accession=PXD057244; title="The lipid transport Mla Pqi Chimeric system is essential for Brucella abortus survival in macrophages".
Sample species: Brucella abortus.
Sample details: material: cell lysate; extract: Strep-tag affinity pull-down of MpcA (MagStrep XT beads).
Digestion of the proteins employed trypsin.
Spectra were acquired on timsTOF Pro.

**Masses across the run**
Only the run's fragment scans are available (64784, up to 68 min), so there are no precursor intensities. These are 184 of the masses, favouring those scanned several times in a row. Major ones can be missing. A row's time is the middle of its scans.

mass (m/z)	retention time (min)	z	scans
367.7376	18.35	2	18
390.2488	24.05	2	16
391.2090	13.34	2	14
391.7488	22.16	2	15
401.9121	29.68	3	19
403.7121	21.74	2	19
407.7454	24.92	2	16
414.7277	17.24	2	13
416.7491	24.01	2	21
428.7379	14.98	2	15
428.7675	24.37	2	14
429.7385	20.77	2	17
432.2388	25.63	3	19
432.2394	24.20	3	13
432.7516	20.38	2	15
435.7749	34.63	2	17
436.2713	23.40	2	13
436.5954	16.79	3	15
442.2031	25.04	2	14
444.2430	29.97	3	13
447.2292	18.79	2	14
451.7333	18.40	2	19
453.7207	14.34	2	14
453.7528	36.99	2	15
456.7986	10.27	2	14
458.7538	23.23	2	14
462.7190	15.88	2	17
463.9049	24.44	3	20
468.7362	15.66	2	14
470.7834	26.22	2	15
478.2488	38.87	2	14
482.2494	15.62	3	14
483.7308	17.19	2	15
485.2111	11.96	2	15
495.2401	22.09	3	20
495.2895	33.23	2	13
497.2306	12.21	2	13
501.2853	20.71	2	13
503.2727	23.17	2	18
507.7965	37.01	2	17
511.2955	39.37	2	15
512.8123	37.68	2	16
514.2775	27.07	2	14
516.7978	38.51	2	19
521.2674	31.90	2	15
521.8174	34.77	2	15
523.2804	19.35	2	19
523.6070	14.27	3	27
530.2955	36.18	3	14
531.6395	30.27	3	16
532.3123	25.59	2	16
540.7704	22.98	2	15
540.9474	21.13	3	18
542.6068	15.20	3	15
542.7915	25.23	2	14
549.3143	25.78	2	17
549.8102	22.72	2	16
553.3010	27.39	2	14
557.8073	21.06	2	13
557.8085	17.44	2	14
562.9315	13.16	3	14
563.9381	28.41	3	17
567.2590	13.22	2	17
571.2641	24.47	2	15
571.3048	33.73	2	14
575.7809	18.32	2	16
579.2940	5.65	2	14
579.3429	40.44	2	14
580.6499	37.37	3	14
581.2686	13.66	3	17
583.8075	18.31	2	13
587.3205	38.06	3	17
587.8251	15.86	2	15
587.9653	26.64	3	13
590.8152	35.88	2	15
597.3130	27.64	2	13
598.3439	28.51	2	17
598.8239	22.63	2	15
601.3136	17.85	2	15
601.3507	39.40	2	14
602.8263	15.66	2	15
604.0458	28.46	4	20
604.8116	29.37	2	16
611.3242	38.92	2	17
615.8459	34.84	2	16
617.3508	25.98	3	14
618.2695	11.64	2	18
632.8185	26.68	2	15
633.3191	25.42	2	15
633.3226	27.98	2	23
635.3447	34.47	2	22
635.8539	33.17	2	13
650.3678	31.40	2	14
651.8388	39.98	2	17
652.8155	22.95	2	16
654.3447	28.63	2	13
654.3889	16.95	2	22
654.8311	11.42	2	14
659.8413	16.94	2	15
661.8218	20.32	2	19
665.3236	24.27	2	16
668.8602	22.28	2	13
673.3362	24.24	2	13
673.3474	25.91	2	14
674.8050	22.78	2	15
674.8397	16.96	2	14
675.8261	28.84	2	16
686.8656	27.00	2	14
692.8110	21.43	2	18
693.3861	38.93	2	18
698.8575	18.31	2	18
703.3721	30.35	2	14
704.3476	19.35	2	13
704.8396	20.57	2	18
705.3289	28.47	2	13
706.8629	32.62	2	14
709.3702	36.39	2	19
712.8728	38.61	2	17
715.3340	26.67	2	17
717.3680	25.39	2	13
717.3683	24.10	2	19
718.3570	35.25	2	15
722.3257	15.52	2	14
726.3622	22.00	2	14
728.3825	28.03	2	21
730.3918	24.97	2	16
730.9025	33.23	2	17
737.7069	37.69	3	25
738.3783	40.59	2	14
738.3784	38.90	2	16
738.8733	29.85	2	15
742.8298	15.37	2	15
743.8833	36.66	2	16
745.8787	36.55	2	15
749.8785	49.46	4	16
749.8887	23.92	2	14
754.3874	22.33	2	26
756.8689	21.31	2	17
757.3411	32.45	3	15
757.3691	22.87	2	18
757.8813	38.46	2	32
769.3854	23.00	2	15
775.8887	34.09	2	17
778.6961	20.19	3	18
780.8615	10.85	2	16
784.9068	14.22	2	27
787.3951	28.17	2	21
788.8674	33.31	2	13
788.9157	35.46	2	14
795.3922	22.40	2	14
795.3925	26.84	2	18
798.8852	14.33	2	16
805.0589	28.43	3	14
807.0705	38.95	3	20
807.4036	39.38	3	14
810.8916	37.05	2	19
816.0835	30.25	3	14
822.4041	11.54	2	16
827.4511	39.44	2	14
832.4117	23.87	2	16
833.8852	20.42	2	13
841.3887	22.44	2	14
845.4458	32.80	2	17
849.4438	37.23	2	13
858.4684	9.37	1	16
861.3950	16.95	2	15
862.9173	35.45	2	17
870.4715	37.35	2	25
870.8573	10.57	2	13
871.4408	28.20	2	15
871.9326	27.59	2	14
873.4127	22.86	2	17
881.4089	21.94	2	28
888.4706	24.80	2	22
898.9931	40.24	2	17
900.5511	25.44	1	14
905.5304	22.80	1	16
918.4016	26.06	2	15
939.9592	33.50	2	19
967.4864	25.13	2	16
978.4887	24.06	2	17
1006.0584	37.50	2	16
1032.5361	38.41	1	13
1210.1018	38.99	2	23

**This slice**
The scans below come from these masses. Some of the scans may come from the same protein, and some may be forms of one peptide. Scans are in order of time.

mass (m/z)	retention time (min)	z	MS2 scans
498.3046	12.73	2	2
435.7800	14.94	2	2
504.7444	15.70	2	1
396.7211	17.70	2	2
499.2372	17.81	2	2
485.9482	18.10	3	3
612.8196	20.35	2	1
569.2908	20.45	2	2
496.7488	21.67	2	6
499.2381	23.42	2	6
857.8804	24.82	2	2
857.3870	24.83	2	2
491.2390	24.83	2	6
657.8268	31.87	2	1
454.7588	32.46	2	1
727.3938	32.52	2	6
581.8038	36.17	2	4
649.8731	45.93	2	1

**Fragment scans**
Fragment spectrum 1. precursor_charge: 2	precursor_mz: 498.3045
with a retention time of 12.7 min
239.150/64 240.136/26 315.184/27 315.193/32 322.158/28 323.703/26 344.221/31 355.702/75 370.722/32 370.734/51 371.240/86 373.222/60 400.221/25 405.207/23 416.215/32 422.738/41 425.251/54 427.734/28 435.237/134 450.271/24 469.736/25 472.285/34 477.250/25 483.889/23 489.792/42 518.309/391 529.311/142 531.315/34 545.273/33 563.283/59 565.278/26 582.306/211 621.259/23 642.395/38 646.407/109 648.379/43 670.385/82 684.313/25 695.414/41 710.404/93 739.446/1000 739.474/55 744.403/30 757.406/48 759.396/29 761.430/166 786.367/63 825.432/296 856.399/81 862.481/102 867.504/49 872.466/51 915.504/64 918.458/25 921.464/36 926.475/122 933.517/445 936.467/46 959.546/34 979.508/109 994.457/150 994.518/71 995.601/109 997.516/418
Candidates, best first: {"KQPLGVTPR": 0.99}
Protein: Penicillin-binding protein 1A (BruAb1_0926, Q57DJ4)
Peak identities: 373.222 -> y3; 472.285 -> y4; 529.311 -> y5; 642.395 -> y6; 739.446 -> y7; 867.504 -> y8; 425.251 -> y8-H2O(2+); 239.150 -> b2-H2O; 240.136 -> b2-NH3; 450.271 -> b4-NH3; 489.792 -> prec-NH3(2+); 995.601 -> prec
Looks chimeric with: ATDKFIM[Oxidation]R (2+), giving 416.215 -> b4; 435.237 -> y3; 563.283 -> b5; 582.306 -> y4; 710.404 -> y5; 825.432 -> y6; 926.475 -> y7

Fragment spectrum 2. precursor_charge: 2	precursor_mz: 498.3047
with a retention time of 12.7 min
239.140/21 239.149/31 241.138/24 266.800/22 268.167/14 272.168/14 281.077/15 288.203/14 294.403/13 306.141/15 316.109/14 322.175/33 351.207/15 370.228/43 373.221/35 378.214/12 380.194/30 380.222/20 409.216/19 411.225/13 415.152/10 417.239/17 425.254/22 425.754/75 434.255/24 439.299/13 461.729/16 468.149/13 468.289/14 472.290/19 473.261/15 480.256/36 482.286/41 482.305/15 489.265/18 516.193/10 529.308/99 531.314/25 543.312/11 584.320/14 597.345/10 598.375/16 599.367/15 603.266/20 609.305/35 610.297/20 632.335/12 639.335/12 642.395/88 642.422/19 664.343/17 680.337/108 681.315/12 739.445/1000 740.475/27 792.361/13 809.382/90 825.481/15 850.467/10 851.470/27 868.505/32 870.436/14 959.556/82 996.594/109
Same precursor as scan 1 and at about the same time. Shared peaks include scan 1's y3, y4, y5, y6 and y7.
Candidates, best first: {"KQPLGVTPR": 0.99}
Protein: Penicillin-binding protein 1A (BruAb1_0926, Q57DJ4)
Peak identities: 272.168 -> y2; 373.221 -> y3; 472.290 -> y4; 529.308 -> y5; 642.395 -> y6; 739.445 -> y7; 370.228 -> y7(2+); 434.255 -> y8(2+); 850.467 -> y8-NH3; 425.254 -> y8-H2O(2+); 239.149 -> b2-H2O; 268.167 -> internal PLG
Looks chimeric with: DAEAEAYAR (2+), giving 480.256 -> y4; 516.193 -> b5; 680.337 -> y6; 809.382 -> y7

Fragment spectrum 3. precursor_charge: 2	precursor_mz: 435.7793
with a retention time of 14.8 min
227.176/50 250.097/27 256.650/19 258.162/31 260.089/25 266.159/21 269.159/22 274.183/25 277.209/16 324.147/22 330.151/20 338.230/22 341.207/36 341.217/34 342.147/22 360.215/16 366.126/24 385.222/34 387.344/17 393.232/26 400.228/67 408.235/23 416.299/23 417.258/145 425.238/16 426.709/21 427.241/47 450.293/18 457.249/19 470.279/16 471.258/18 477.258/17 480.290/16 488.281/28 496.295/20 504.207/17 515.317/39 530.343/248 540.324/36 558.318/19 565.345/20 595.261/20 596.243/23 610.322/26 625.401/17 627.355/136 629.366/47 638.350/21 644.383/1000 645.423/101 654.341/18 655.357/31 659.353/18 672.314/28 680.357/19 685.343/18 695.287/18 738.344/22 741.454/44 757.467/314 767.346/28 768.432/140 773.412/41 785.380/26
Candidates, best first: {"IINIGGKR": 0.90}
Protein: Penicillin-binding protein 1A (BruAb1_0926, Q57DJ4)
Peak identities: 417.258 -> y4; 530.343 -> y5; 644.383 -> y6; 757.467 -> y7; 227.176 -> b2; 341.217 -> b3; 400.228 -> y4-NH3; 627.355 -> y6-NH3

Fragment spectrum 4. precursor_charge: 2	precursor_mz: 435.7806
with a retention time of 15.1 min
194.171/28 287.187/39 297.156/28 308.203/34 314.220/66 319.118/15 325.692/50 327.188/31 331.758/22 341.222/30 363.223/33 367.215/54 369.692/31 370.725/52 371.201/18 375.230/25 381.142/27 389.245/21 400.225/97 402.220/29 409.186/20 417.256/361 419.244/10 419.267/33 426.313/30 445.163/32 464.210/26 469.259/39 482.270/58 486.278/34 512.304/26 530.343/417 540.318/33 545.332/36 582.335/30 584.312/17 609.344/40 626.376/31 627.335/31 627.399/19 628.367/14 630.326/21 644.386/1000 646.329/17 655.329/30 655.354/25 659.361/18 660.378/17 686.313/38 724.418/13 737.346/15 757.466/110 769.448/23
Same precursor as scan 3 and at about the same time. The peaks in common include scan 3's b3, y4, y5, y6 and y7.
Candidates, best first: {"IINIGGKR": 0.98}
Protein: Penicillin-binding protein 1A (BruAb1_0926, Q57DJ4)
Peak identities: 417.256 -> y4; 530.343 -> y5; 644.386 -> y6; 757.466 -> y7; 341.222 -> b3; 400.225 -> y4-NH3; 370.725 -> y7-NH3(2+)

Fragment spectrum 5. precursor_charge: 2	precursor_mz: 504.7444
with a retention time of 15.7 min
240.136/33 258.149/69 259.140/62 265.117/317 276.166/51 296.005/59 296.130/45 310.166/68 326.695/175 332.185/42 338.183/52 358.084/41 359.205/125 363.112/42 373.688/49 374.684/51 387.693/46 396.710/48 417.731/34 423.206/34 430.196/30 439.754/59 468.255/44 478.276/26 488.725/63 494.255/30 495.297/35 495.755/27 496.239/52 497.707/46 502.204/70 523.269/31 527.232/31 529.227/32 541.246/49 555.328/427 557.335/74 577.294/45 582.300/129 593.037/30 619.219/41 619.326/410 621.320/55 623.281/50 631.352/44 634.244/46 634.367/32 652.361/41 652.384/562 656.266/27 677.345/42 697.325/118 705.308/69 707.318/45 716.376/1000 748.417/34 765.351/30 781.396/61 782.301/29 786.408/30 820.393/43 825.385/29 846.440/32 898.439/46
Candidates, best first: {"YEPPVM[Oxidation]TR": 0.95}
Protein: Penicillin-binding protein 1A (BruAb1_0926, Q57DJ4)
Peak identities: 276.166 -> y2; 423.206 -> y3; 619.326 -> y5; 310.166 -> y5(2+); 716.376 -> y6; 259.140 -> y2-NH3; 359.205 -> y3-CH4SO; 555.328 -> y5-CH4SO; 652.384 -> y6-CH4SO; 265.117 -> a2; 496.239 -> prec-NH3(2+)

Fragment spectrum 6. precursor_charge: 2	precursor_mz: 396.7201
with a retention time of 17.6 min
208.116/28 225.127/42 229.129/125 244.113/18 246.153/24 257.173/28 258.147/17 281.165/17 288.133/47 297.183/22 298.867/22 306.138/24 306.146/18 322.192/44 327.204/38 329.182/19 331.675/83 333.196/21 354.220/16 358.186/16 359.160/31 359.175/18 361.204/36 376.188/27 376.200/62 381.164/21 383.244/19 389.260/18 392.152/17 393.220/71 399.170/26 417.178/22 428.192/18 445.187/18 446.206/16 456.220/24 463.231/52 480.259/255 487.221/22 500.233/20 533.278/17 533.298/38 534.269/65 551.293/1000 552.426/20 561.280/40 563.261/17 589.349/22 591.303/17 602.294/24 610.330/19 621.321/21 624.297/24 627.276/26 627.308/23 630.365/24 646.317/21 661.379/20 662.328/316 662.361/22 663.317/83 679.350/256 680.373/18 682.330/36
Candidates, best first: {"LQASFAR": 0.99}
Protein: 3-dehydroquinate synthase (aroB, Q57AM9)
Peak identities: 246.153 -> y2; 393.220 -> y3; 480.259 -> y4; 551.293 -> y5; 679.350 -> y6; 229.129 -> y2-NH3; 376.200 -> y3-NH3; 463.231 -> y4-NH3; 533.278 -> y5-H2O; 534.269 -> y5-NH3; 662.328 -> y6-NH3; 225.127 -> b2-NH3; 288.133 -> internal ASF-H2O; 306.146 -> internal ASF

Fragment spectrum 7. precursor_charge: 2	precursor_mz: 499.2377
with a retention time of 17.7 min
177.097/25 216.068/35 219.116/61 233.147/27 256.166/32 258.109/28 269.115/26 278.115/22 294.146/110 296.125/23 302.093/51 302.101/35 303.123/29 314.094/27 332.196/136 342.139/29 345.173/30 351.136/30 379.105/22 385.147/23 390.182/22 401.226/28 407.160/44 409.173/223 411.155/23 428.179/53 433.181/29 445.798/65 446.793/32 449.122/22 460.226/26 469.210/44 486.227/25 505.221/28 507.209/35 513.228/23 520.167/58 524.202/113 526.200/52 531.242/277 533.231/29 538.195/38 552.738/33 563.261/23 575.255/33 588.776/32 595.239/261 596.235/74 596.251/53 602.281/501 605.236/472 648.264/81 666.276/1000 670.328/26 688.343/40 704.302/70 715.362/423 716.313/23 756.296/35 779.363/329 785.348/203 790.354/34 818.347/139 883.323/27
Candidates, best first: {"AFIAADDM[Oxidation]K": 0.99}
Protein: Penicillin-binding protein 1A (BruAb1_0926, Q57DJ4)
Peak identities: 294.146 -> y2; 409.173 -> y3; 524.202 -> y4; 595.239 -> y5; 666.276 -> y6; 779.363 -> y7; 390.182 -> y7(2+); 219.116 -> b2; 332.196 -> b3; 531.242 -> y5-CH4SO; 602.281 -> y6-CH4SO; 648.264 -> y6-H2O; 715.362 -> y7-CH4SO; 256.166 -> internal IAA; 258.109 -> internal AAD

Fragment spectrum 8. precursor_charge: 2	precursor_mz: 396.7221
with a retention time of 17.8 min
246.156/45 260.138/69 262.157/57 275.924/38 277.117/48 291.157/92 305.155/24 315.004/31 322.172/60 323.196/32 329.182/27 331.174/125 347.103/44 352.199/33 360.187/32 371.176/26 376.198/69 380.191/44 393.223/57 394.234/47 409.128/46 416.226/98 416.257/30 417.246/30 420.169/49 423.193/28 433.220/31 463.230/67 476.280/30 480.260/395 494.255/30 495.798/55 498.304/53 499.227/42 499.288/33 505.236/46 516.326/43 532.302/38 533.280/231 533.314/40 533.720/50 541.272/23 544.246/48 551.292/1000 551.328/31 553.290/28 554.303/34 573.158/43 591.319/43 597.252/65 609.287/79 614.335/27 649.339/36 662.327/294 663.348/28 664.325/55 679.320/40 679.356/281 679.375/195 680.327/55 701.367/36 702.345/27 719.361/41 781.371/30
The same precursor as scan 6 and at about the same time. Shared peaks include scan 6's y2, y3, y4, y5 and y6.
Candidates, best first: {"LQASFAR": 0.99}
Protein: 3-dehydroquinate synthase (aroB, Q57AM9)
Peak identities: 246.156 -> y2; 393.223 -> y3; 480.260 -> y4; 551.292 -> y5; 679.356 -> y6; 376.198 -> y3-NH3; 463.230 -> y4-NH3; 533.280 -> y5-H2O; 662.327 -> y6-NH3; 331.174 -> y6-H2O(2+)

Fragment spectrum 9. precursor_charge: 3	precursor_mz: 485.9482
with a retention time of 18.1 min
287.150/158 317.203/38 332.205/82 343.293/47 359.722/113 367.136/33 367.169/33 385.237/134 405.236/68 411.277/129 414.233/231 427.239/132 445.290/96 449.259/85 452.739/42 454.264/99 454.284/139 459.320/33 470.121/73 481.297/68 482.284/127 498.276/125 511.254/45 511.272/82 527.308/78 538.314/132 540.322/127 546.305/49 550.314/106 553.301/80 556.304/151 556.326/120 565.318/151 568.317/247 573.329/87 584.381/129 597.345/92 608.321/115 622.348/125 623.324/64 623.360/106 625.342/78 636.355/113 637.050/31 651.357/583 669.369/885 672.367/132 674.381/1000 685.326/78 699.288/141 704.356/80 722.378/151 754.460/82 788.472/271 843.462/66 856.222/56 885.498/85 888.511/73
Candidates, best first: {"RPVGASTITQQVAK": 0.90}
Protein: Penicillin-binding protein 1A (BruAb1_0926, Q57DJ4)
Peak identities: 573.329 -> y5; 674.381 -> y6; 888.511 -> y8; 481.297 -> b5; 568.317 -> b6; 669.369 -> b7; 556.304 -> y5-NH3; 385.237 -> y7-H2O(2+); 550.314 -> b6-H2O; 651.357 -> b7-H2O; 540.322 -> a6

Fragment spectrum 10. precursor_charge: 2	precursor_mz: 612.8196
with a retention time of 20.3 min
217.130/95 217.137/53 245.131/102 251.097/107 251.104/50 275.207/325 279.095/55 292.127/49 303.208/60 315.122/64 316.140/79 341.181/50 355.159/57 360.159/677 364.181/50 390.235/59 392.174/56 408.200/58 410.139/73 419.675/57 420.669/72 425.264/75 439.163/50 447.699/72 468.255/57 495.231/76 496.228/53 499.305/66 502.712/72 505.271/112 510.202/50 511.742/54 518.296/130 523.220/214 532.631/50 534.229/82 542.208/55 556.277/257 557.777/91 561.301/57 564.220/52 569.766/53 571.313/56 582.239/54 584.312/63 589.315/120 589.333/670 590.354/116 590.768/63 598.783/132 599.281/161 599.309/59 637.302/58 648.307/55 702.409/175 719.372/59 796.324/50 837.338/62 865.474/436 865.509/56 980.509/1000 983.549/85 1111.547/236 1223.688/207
Candidates, best first: {"LMDYIAQDKK": 0.99}
Protein: 3-dehydroquinate synthase (aroB, Q57AM9)
Peak identities: 275.207 -> y2; 390.235 -> y3; 518.296 -> y4; 589.333 -> y5; 702.409 -> y6; 865.474 -> y7; 980.509 -> y8; 1111.547 -> y9; 556.277 -> y9(2+); 245.131 -> b2; 360.159 -> b3; 523.220 -> b4; 571.313 -> y5-H2O; 217.137 -> a2; 495.231 -> a4; 251.104 -> internal DY-CO; 279.095 -> internal DY; 410.139 -> internal MDY

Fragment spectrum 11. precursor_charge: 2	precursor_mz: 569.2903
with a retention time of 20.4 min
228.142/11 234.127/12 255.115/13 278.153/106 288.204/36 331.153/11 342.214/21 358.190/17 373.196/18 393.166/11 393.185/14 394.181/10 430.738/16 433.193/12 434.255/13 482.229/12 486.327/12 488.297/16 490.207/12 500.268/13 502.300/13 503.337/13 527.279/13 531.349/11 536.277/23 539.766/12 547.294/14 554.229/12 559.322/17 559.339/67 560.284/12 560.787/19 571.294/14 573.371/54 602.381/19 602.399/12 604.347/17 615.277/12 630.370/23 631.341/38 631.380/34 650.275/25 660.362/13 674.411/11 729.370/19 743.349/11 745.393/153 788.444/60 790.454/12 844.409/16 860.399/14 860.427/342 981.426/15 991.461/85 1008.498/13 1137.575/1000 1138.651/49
Candidates, best first: {"RAFIAADDMK": 0.99}
Protein: Penicillin-binding protein 1A (BruAb1_0926, Q57DJ4)
Peak identities: 278.153 -> y2; 393.185 -> y3; 650.275 -> y6; 228.142 -> b2; 488.297 -> b4; 559.339 -> b5; 630.370 -> b6; 745.393 -> b7; 860.427 -> b8; 991.461 -> b9; 482.229 -> y9-H2O(2+); 358.190 -> b3-NH3; 560.284 -> prec-H2O(2+); 560.787 -> prec-NH3(2+); 1137.575 -> prec

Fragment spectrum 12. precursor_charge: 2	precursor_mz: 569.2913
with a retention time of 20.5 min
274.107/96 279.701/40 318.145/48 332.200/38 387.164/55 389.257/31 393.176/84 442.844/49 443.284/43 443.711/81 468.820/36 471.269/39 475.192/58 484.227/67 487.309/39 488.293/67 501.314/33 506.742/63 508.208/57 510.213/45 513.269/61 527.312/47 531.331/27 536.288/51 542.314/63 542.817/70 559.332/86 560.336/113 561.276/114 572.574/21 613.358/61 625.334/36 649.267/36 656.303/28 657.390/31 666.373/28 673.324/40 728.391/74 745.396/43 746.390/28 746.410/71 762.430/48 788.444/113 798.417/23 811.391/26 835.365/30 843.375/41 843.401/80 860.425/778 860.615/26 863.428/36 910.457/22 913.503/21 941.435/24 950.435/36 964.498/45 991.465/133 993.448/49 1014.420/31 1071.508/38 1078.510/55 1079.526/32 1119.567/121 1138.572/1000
The same precursor as scan 11 and at about the same time. Shared peaks include that scan's b4, b5, b7, b8, b9 and y3.
Candidates, best first: {"RAFIAADDMK": 0.99}
Protein: Penicillin-binding protein 1A (BruAb1_0926, Q57DJ4)
Peak identities: 393.176 -> y3; 508.208 -> y4; 488.293 -> b4; 559.332 -> b5; 745.396 -> b7; 860.425 -> b8; 991.465 -> b9; 471.269 -> b4-NH3; 542.314 -> b5-NH3; 843.401 -> b8-NH3

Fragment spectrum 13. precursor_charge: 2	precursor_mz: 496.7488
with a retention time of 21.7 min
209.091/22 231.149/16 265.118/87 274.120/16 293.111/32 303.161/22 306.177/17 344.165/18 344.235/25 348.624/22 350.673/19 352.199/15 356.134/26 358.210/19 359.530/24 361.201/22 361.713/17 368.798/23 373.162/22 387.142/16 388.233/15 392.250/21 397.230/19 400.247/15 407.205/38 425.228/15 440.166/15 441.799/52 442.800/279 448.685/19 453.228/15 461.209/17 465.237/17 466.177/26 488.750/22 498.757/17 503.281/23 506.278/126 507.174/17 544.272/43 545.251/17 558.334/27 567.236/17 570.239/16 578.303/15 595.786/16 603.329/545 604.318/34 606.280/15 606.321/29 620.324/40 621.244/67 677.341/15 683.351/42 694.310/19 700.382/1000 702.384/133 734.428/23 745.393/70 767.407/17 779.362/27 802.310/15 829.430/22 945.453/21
Relative to scan 5, the neutral mass is about 15.99 Da lighter. Moved by the same mass: that scan's y3 to 407.205, y5 to 603.329, y6 to 700.382.
Candidates, best first: {"YEPPVMTR": 0.99}
Protein: Penicillin-binding protein 1A (BruAb1_0926, Q57DJ4)
Peak identities: 407.205 -> y3; 506.278 -> y4; 603.329 -> y5; 700.382 -> y6; 829.430 -> y7; 293.111 -> b2; 683.351 -> y6-NH3; 265.118 -> a2

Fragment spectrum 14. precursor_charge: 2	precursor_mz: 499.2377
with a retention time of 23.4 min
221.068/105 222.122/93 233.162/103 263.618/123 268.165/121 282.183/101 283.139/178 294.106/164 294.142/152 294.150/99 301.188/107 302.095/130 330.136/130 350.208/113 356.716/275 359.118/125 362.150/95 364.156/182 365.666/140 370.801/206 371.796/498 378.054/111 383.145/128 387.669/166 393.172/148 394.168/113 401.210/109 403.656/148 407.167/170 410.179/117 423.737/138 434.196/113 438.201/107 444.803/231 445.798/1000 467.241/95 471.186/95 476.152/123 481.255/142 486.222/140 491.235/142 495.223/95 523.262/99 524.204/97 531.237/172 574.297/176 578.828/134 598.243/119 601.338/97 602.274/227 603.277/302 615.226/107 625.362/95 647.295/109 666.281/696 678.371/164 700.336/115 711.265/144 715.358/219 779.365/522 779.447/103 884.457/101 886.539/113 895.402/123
The same precursor as scan 7, but 6 min later. Recurring here: that scan's y2, y4, y6 and y7.
Candidates, best first: {"AFIAADDM[Oxidation]K": 0.90}
Protein: Penicillin-binding protein 1A (BruAb1_0926, Q57DJ4)
Peak identities: 294.150 -> y2; 524.204 -> y4; 666.281 -> y6; 779.365 -> y7; 531.237 -> y5-CH4SO; 602.274 -> y6-CH4SO; 715.358 -> y7-CH4SO; 467.241 -> prec-CH4SO(2+)

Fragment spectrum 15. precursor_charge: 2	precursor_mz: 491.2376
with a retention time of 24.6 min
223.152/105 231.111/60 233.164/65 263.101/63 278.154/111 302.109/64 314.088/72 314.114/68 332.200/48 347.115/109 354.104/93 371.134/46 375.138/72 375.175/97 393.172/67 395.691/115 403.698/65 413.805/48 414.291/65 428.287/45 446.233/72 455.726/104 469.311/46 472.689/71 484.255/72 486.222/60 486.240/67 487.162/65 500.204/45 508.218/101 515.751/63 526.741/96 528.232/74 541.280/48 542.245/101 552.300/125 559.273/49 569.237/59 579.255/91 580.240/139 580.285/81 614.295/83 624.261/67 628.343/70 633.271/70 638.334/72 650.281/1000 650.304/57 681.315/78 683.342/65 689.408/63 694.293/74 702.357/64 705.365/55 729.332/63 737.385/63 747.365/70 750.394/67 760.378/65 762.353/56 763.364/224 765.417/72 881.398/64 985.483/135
Relative to scan 7, this peptide measures about 16.00 Da lighter. The peaks in common include scan 7's b3. Shifted by that mass: that scan's y2 to 278.154, y6 to 650.281, y7 to 763.364.
Candidates, best first: {"AFIAADDMK": 0.99}
Protein: Penicillin-binding protein 1A (BruAb1_0926, Q57DJ4)
Peak identities: 278.154 -> y2; 508.218 -> y4; 579.255 -> y5; 650.281 -> y6; 763.364 -> y7; 455.726 -> y8(2+); 332.200 -> b3; 375.175 -> y3-H2O; 633.271 -> y6-NH3

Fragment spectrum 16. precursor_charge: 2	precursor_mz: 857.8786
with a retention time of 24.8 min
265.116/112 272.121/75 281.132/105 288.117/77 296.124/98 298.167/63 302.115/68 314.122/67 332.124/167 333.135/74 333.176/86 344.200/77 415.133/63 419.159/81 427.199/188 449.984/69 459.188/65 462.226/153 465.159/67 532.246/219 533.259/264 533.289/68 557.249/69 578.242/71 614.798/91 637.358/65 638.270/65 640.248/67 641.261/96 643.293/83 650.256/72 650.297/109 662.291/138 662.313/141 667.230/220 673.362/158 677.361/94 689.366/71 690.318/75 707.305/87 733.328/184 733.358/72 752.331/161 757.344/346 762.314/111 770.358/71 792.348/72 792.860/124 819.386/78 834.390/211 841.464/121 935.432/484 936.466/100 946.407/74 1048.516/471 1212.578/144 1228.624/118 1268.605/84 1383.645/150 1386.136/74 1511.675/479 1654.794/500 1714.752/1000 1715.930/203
Candidates, best first: {"MAEN[Deamidated]GYITTAEAEDAK": 0.98}
Protein: Penicillin-binding protein 1A (BruAb1_0926, Q57DJ4)
Peak identities: 333.176 -> y3; 462.226 -> y4; 533.259 -> y5; 662.291 -> y6; 733.328 -> y7; 834.390 -> y8; 935.432 -> y9; 1048.516 -> y10; 1268.605 -> y12; 1383.645 -> y13; 792.348 -> y15(2+); 332.124 -> b3; 667.230 -> b6; 314.122 -> b3-H2O; 762.314 -> b7-H2O; 1714.752 -> prec; 465.159 -> internal EN[Deamidated]GY

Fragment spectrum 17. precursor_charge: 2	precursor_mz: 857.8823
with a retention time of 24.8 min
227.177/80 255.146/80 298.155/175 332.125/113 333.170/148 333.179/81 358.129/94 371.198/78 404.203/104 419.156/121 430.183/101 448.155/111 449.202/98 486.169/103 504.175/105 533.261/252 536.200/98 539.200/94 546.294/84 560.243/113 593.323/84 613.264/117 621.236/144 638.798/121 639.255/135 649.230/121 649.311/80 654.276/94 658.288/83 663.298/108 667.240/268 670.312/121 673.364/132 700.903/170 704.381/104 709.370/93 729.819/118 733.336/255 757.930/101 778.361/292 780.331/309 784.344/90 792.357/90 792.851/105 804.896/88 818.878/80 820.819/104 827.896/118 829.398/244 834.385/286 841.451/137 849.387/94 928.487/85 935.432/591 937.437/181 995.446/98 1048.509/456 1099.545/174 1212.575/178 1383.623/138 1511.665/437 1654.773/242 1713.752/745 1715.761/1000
The same precursor as scan 16 and at about the same time. Recurring here: scan 16's y3, y5, y7, y8, y9, y10, y13 and y15(2+).
Candidates, best first: {"MAEN[Deamidated]GYITTAEAEDAK": 0.98}
Protein: Penicillin-binding protein 1A (BruAb1_0926, Q57DJ4)
Peak identities: 333.179 -> y3; 533.261 -> y5; 733.336 -> y7; 834.385 -> y8; 935.432 -> y9; 1048.509 -> y10; 1383.623 -> y13; 792.357 -> y15(2+); 332.125 -> b3; 504.175 -> b5; 667.240 -> b6; 780.331 -> b7; 486.169 -> b5-H2O; 649.230 -> b6-H2O; 449.202 -> internal N[Deamidated]GYI; 792.851 -> y15(2+) isotope

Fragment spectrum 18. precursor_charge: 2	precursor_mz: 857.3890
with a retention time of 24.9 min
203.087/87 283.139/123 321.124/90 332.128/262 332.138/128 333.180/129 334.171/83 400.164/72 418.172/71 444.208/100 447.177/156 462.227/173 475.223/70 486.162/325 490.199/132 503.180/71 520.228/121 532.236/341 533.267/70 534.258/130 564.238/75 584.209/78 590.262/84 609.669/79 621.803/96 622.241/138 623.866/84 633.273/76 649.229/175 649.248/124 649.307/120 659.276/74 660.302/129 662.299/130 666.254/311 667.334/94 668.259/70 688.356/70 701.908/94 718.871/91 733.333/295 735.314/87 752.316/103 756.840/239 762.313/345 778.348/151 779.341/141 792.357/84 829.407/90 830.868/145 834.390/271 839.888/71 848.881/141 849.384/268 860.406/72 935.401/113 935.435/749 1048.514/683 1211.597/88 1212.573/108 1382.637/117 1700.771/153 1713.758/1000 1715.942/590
Compared with scan 16, this peptide measures about 0.98 Da lighter. Recurring here: that scan's y3, y4, y5, y6, y7, y8, y9 and y10. Moved by the same mass: scan 16's b6 to 666.254, y13 to 1382.637.
Candidates, best first: {"MAENGYITTAEAEDAK": 0.99}
Protein: Penicillin-binding protein 1A (BruAb1_0926, Q57DJ4)
Peak identities: 333.180 -> y3; 462.227 -> y4; 533.267 -> y5; 662.299 -> y6; 733.333 -> y7; 834.390 -> y8; 935.435 -> y9; 1048.514 -> y10; 1211.597 -> y11; 1382.637 -> y13; 203.087 -> b2; 332.128 -> b3; 666.254 -> b6; 779.341 -> b7; 444.208 -> y4-H2O; 486.162 -> b5-NH3; 649.229 -> b6-NH3; 762.313 -> b7-NH3; 848.881 -> prec-NH3(2+); 1713.758 -> prec; 849.384 -> prec-NH3(2+) isotope

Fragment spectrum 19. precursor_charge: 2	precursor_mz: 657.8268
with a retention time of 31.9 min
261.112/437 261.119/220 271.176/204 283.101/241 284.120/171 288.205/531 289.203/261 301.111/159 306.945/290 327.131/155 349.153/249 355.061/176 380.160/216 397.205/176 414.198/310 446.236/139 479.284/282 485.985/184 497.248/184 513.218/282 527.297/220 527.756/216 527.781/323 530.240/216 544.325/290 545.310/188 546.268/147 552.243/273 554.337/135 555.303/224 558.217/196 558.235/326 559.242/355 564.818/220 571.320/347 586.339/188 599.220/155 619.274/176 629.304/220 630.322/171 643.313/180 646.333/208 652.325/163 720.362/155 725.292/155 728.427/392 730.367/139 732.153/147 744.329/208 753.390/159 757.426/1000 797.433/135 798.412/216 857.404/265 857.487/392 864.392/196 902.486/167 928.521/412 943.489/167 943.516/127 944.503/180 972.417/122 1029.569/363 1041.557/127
Candidates, best first: no confident match

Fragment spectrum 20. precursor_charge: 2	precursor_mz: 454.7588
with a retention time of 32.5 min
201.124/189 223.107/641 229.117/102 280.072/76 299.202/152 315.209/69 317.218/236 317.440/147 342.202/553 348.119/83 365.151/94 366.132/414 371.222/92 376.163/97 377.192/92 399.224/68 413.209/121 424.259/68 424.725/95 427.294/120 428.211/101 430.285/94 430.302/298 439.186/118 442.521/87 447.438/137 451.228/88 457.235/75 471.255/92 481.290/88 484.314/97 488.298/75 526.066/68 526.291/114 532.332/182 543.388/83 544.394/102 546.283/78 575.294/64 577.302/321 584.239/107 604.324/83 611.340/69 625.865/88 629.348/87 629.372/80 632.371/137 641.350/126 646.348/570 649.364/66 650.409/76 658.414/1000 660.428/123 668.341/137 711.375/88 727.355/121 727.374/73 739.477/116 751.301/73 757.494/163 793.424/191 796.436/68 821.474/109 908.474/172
Candidates, best first: {"SYDILIGK": 0.99}
Protein: 3-dehydroquinate synthase (aroB, Q57AM9)
Peak identities: 317.218 -> y3; 430.302 -> y4; 543.388 -> y5; 658.414 -> y6; 821.474 -> y7; 366.132 -> b3; 348.119 -> b3-H2O; 223.107 -> a2; 342.202 -> internal DIL

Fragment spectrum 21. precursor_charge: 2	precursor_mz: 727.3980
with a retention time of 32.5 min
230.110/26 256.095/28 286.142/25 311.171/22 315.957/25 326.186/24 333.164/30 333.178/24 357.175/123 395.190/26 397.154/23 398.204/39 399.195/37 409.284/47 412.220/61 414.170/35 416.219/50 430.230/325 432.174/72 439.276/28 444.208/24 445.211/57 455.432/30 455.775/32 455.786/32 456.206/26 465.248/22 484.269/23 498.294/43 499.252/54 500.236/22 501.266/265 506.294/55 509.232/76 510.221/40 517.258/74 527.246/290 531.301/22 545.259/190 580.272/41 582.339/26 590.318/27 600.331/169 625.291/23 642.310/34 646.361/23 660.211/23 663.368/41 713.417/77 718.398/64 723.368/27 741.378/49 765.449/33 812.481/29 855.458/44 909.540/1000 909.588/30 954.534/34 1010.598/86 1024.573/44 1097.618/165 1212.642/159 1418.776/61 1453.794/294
Candidates, best first: {"AGIDSTPVIVAPGEK": 0.99}
Protein: 3-dehydroquinate synthase (aroB, Q57AM9)
Peak identities: 333.178 -> y3; 430.230 -> y4; 501.266 -> y5; 600.331 -> y6; 713.417 -> y7; 812.481 -> y8; 909.540 -> y9; 1010.598 -> y10; 1097.618 -> y11; 1212.642 -> y12; 663.368 -> y13(2+); 357.175 -> b4; 444.208 -> b5; 545.259 -> b6; 642.310 -> b7; 741.378 -> b8; 1024.573 -> b11; 412.220 -> y4-H2O; 527.246 -> b6-H2O; 723.368 -> b8-H2O; 517.258 -> a6; 718.398 -> prec-H2O(2+); 1453.794 -> prec; 286.142 -> internal GID; 409.284 -> internal PVIV

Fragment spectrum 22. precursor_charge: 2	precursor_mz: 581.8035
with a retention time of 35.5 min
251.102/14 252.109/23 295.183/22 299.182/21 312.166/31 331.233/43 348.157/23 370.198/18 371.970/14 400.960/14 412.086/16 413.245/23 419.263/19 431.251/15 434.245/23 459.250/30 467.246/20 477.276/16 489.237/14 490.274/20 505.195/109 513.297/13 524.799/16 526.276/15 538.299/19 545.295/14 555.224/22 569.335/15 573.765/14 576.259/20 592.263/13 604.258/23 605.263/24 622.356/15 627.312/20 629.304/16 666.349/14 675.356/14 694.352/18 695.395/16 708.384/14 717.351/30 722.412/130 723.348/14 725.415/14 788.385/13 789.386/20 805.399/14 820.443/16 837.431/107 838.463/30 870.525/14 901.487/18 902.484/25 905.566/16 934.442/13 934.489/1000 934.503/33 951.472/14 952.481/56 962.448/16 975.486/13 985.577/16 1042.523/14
Candidates, best first: {"DLPDYEVLAK": 0.99}
Protein: Penicillin-binding protein 1A (BruAb1_0926, Q57DJ4)
Peak identities: 331.233 -> y3; 722.412 -> y6; 837.431 -> y7; 934.489 -> y8; 604.258 -> b5; 489.237 -> internal LPDY; 505.195 -> internal PDYE

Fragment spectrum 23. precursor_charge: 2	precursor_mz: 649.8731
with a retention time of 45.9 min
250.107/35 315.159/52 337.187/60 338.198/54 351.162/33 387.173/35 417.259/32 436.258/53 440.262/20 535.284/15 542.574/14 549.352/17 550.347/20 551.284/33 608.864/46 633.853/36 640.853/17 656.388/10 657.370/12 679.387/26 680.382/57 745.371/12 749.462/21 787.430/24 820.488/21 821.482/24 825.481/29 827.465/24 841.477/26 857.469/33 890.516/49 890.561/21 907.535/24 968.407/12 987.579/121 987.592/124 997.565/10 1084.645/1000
Candidates, best first: {"DVPPAAVLEFLK": 0.85}
Protein: 3-dehydroquinate synthase (aroB, Q57AM9)
Peak identities: 987.592 -> y9; 1084.645 -> y10; 551.284 -> b6; 337.187 -> internal PPAA; 436.258 -> internal PPAAV

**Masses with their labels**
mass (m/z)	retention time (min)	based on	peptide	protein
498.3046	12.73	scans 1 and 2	KQPLGVTPR	Penicillin-binding protein 1A (Q57DJ4)
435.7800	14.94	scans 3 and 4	IINIGGKR	Penicillin-binding protein 1A (Q57DJ4)
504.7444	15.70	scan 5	YEPPVM[Oxidation]TR	Penicillin-binding protein 1A (Q57DJ4)
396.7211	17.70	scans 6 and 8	LQASFAR	aroB
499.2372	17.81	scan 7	AFIAADDM[Oxidation]K	Penicillin-binding protein 1A (Q57DJ4)
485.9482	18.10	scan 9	RPVGASTITQQVAK	Penicillin-binding protein 1A (Q57DJ4)
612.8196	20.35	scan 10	LMDYIAQDKK	aroB
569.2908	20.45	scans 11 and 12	RAFIAADDMK	Penicillin-binding protein 1A (Q57DJ4)
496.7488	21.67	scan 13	YEPPVMTR	Penicillin-binding protein 1A (Q57DJ4)
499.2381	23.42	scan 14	AFIAADDM[Oxidation]K	Penicillin-binding protein 1A (Q57DJ4)
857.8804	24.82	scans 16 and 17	MAEN[Deamidated]GYITTAEAEDAK	Penicillin-binding protein 1A (Q57DJ4)
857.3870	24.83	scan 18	MAENGYITTAEAEDAK	Penicillin-binding protein 1A (Q57DJ4)
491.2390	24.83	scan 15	AFIAADDMK	Penicillin-binding protein 1A (Q57DJ4)
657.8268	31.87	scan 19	unknown	-
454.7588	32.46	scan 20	SYDILIGK	aroB
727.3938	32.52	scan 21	AGIDSTPVIVAPGEK	aroB
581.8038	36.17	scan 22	DLPDYEVLAK	Penicillin-binding protein 1A (Q57DJ4)
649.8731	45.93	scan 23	DVPPAAVLEFLK	aroB

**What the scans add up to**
- Scans 1, 2, 3, 4, 5, 7, 9, 11, 12, 13, 14, 15, 16, 17, 18 and 22: 8 peptides of Penicillin-binding protein 1A (BruAb1_0926, Q57DJ4). These scans cover residues 33-50, 118-131, 233-257, 384-393 and 398-405 of its 819 residues.
- Scans 6, 8, 10, 20, 21 and 23: 5 peptides of 3-dehydroquinate synthase (aroB, Q57AM9). These scans cover residues 21-28, 63-84, 330-339 and 361-372 of its 378 residues.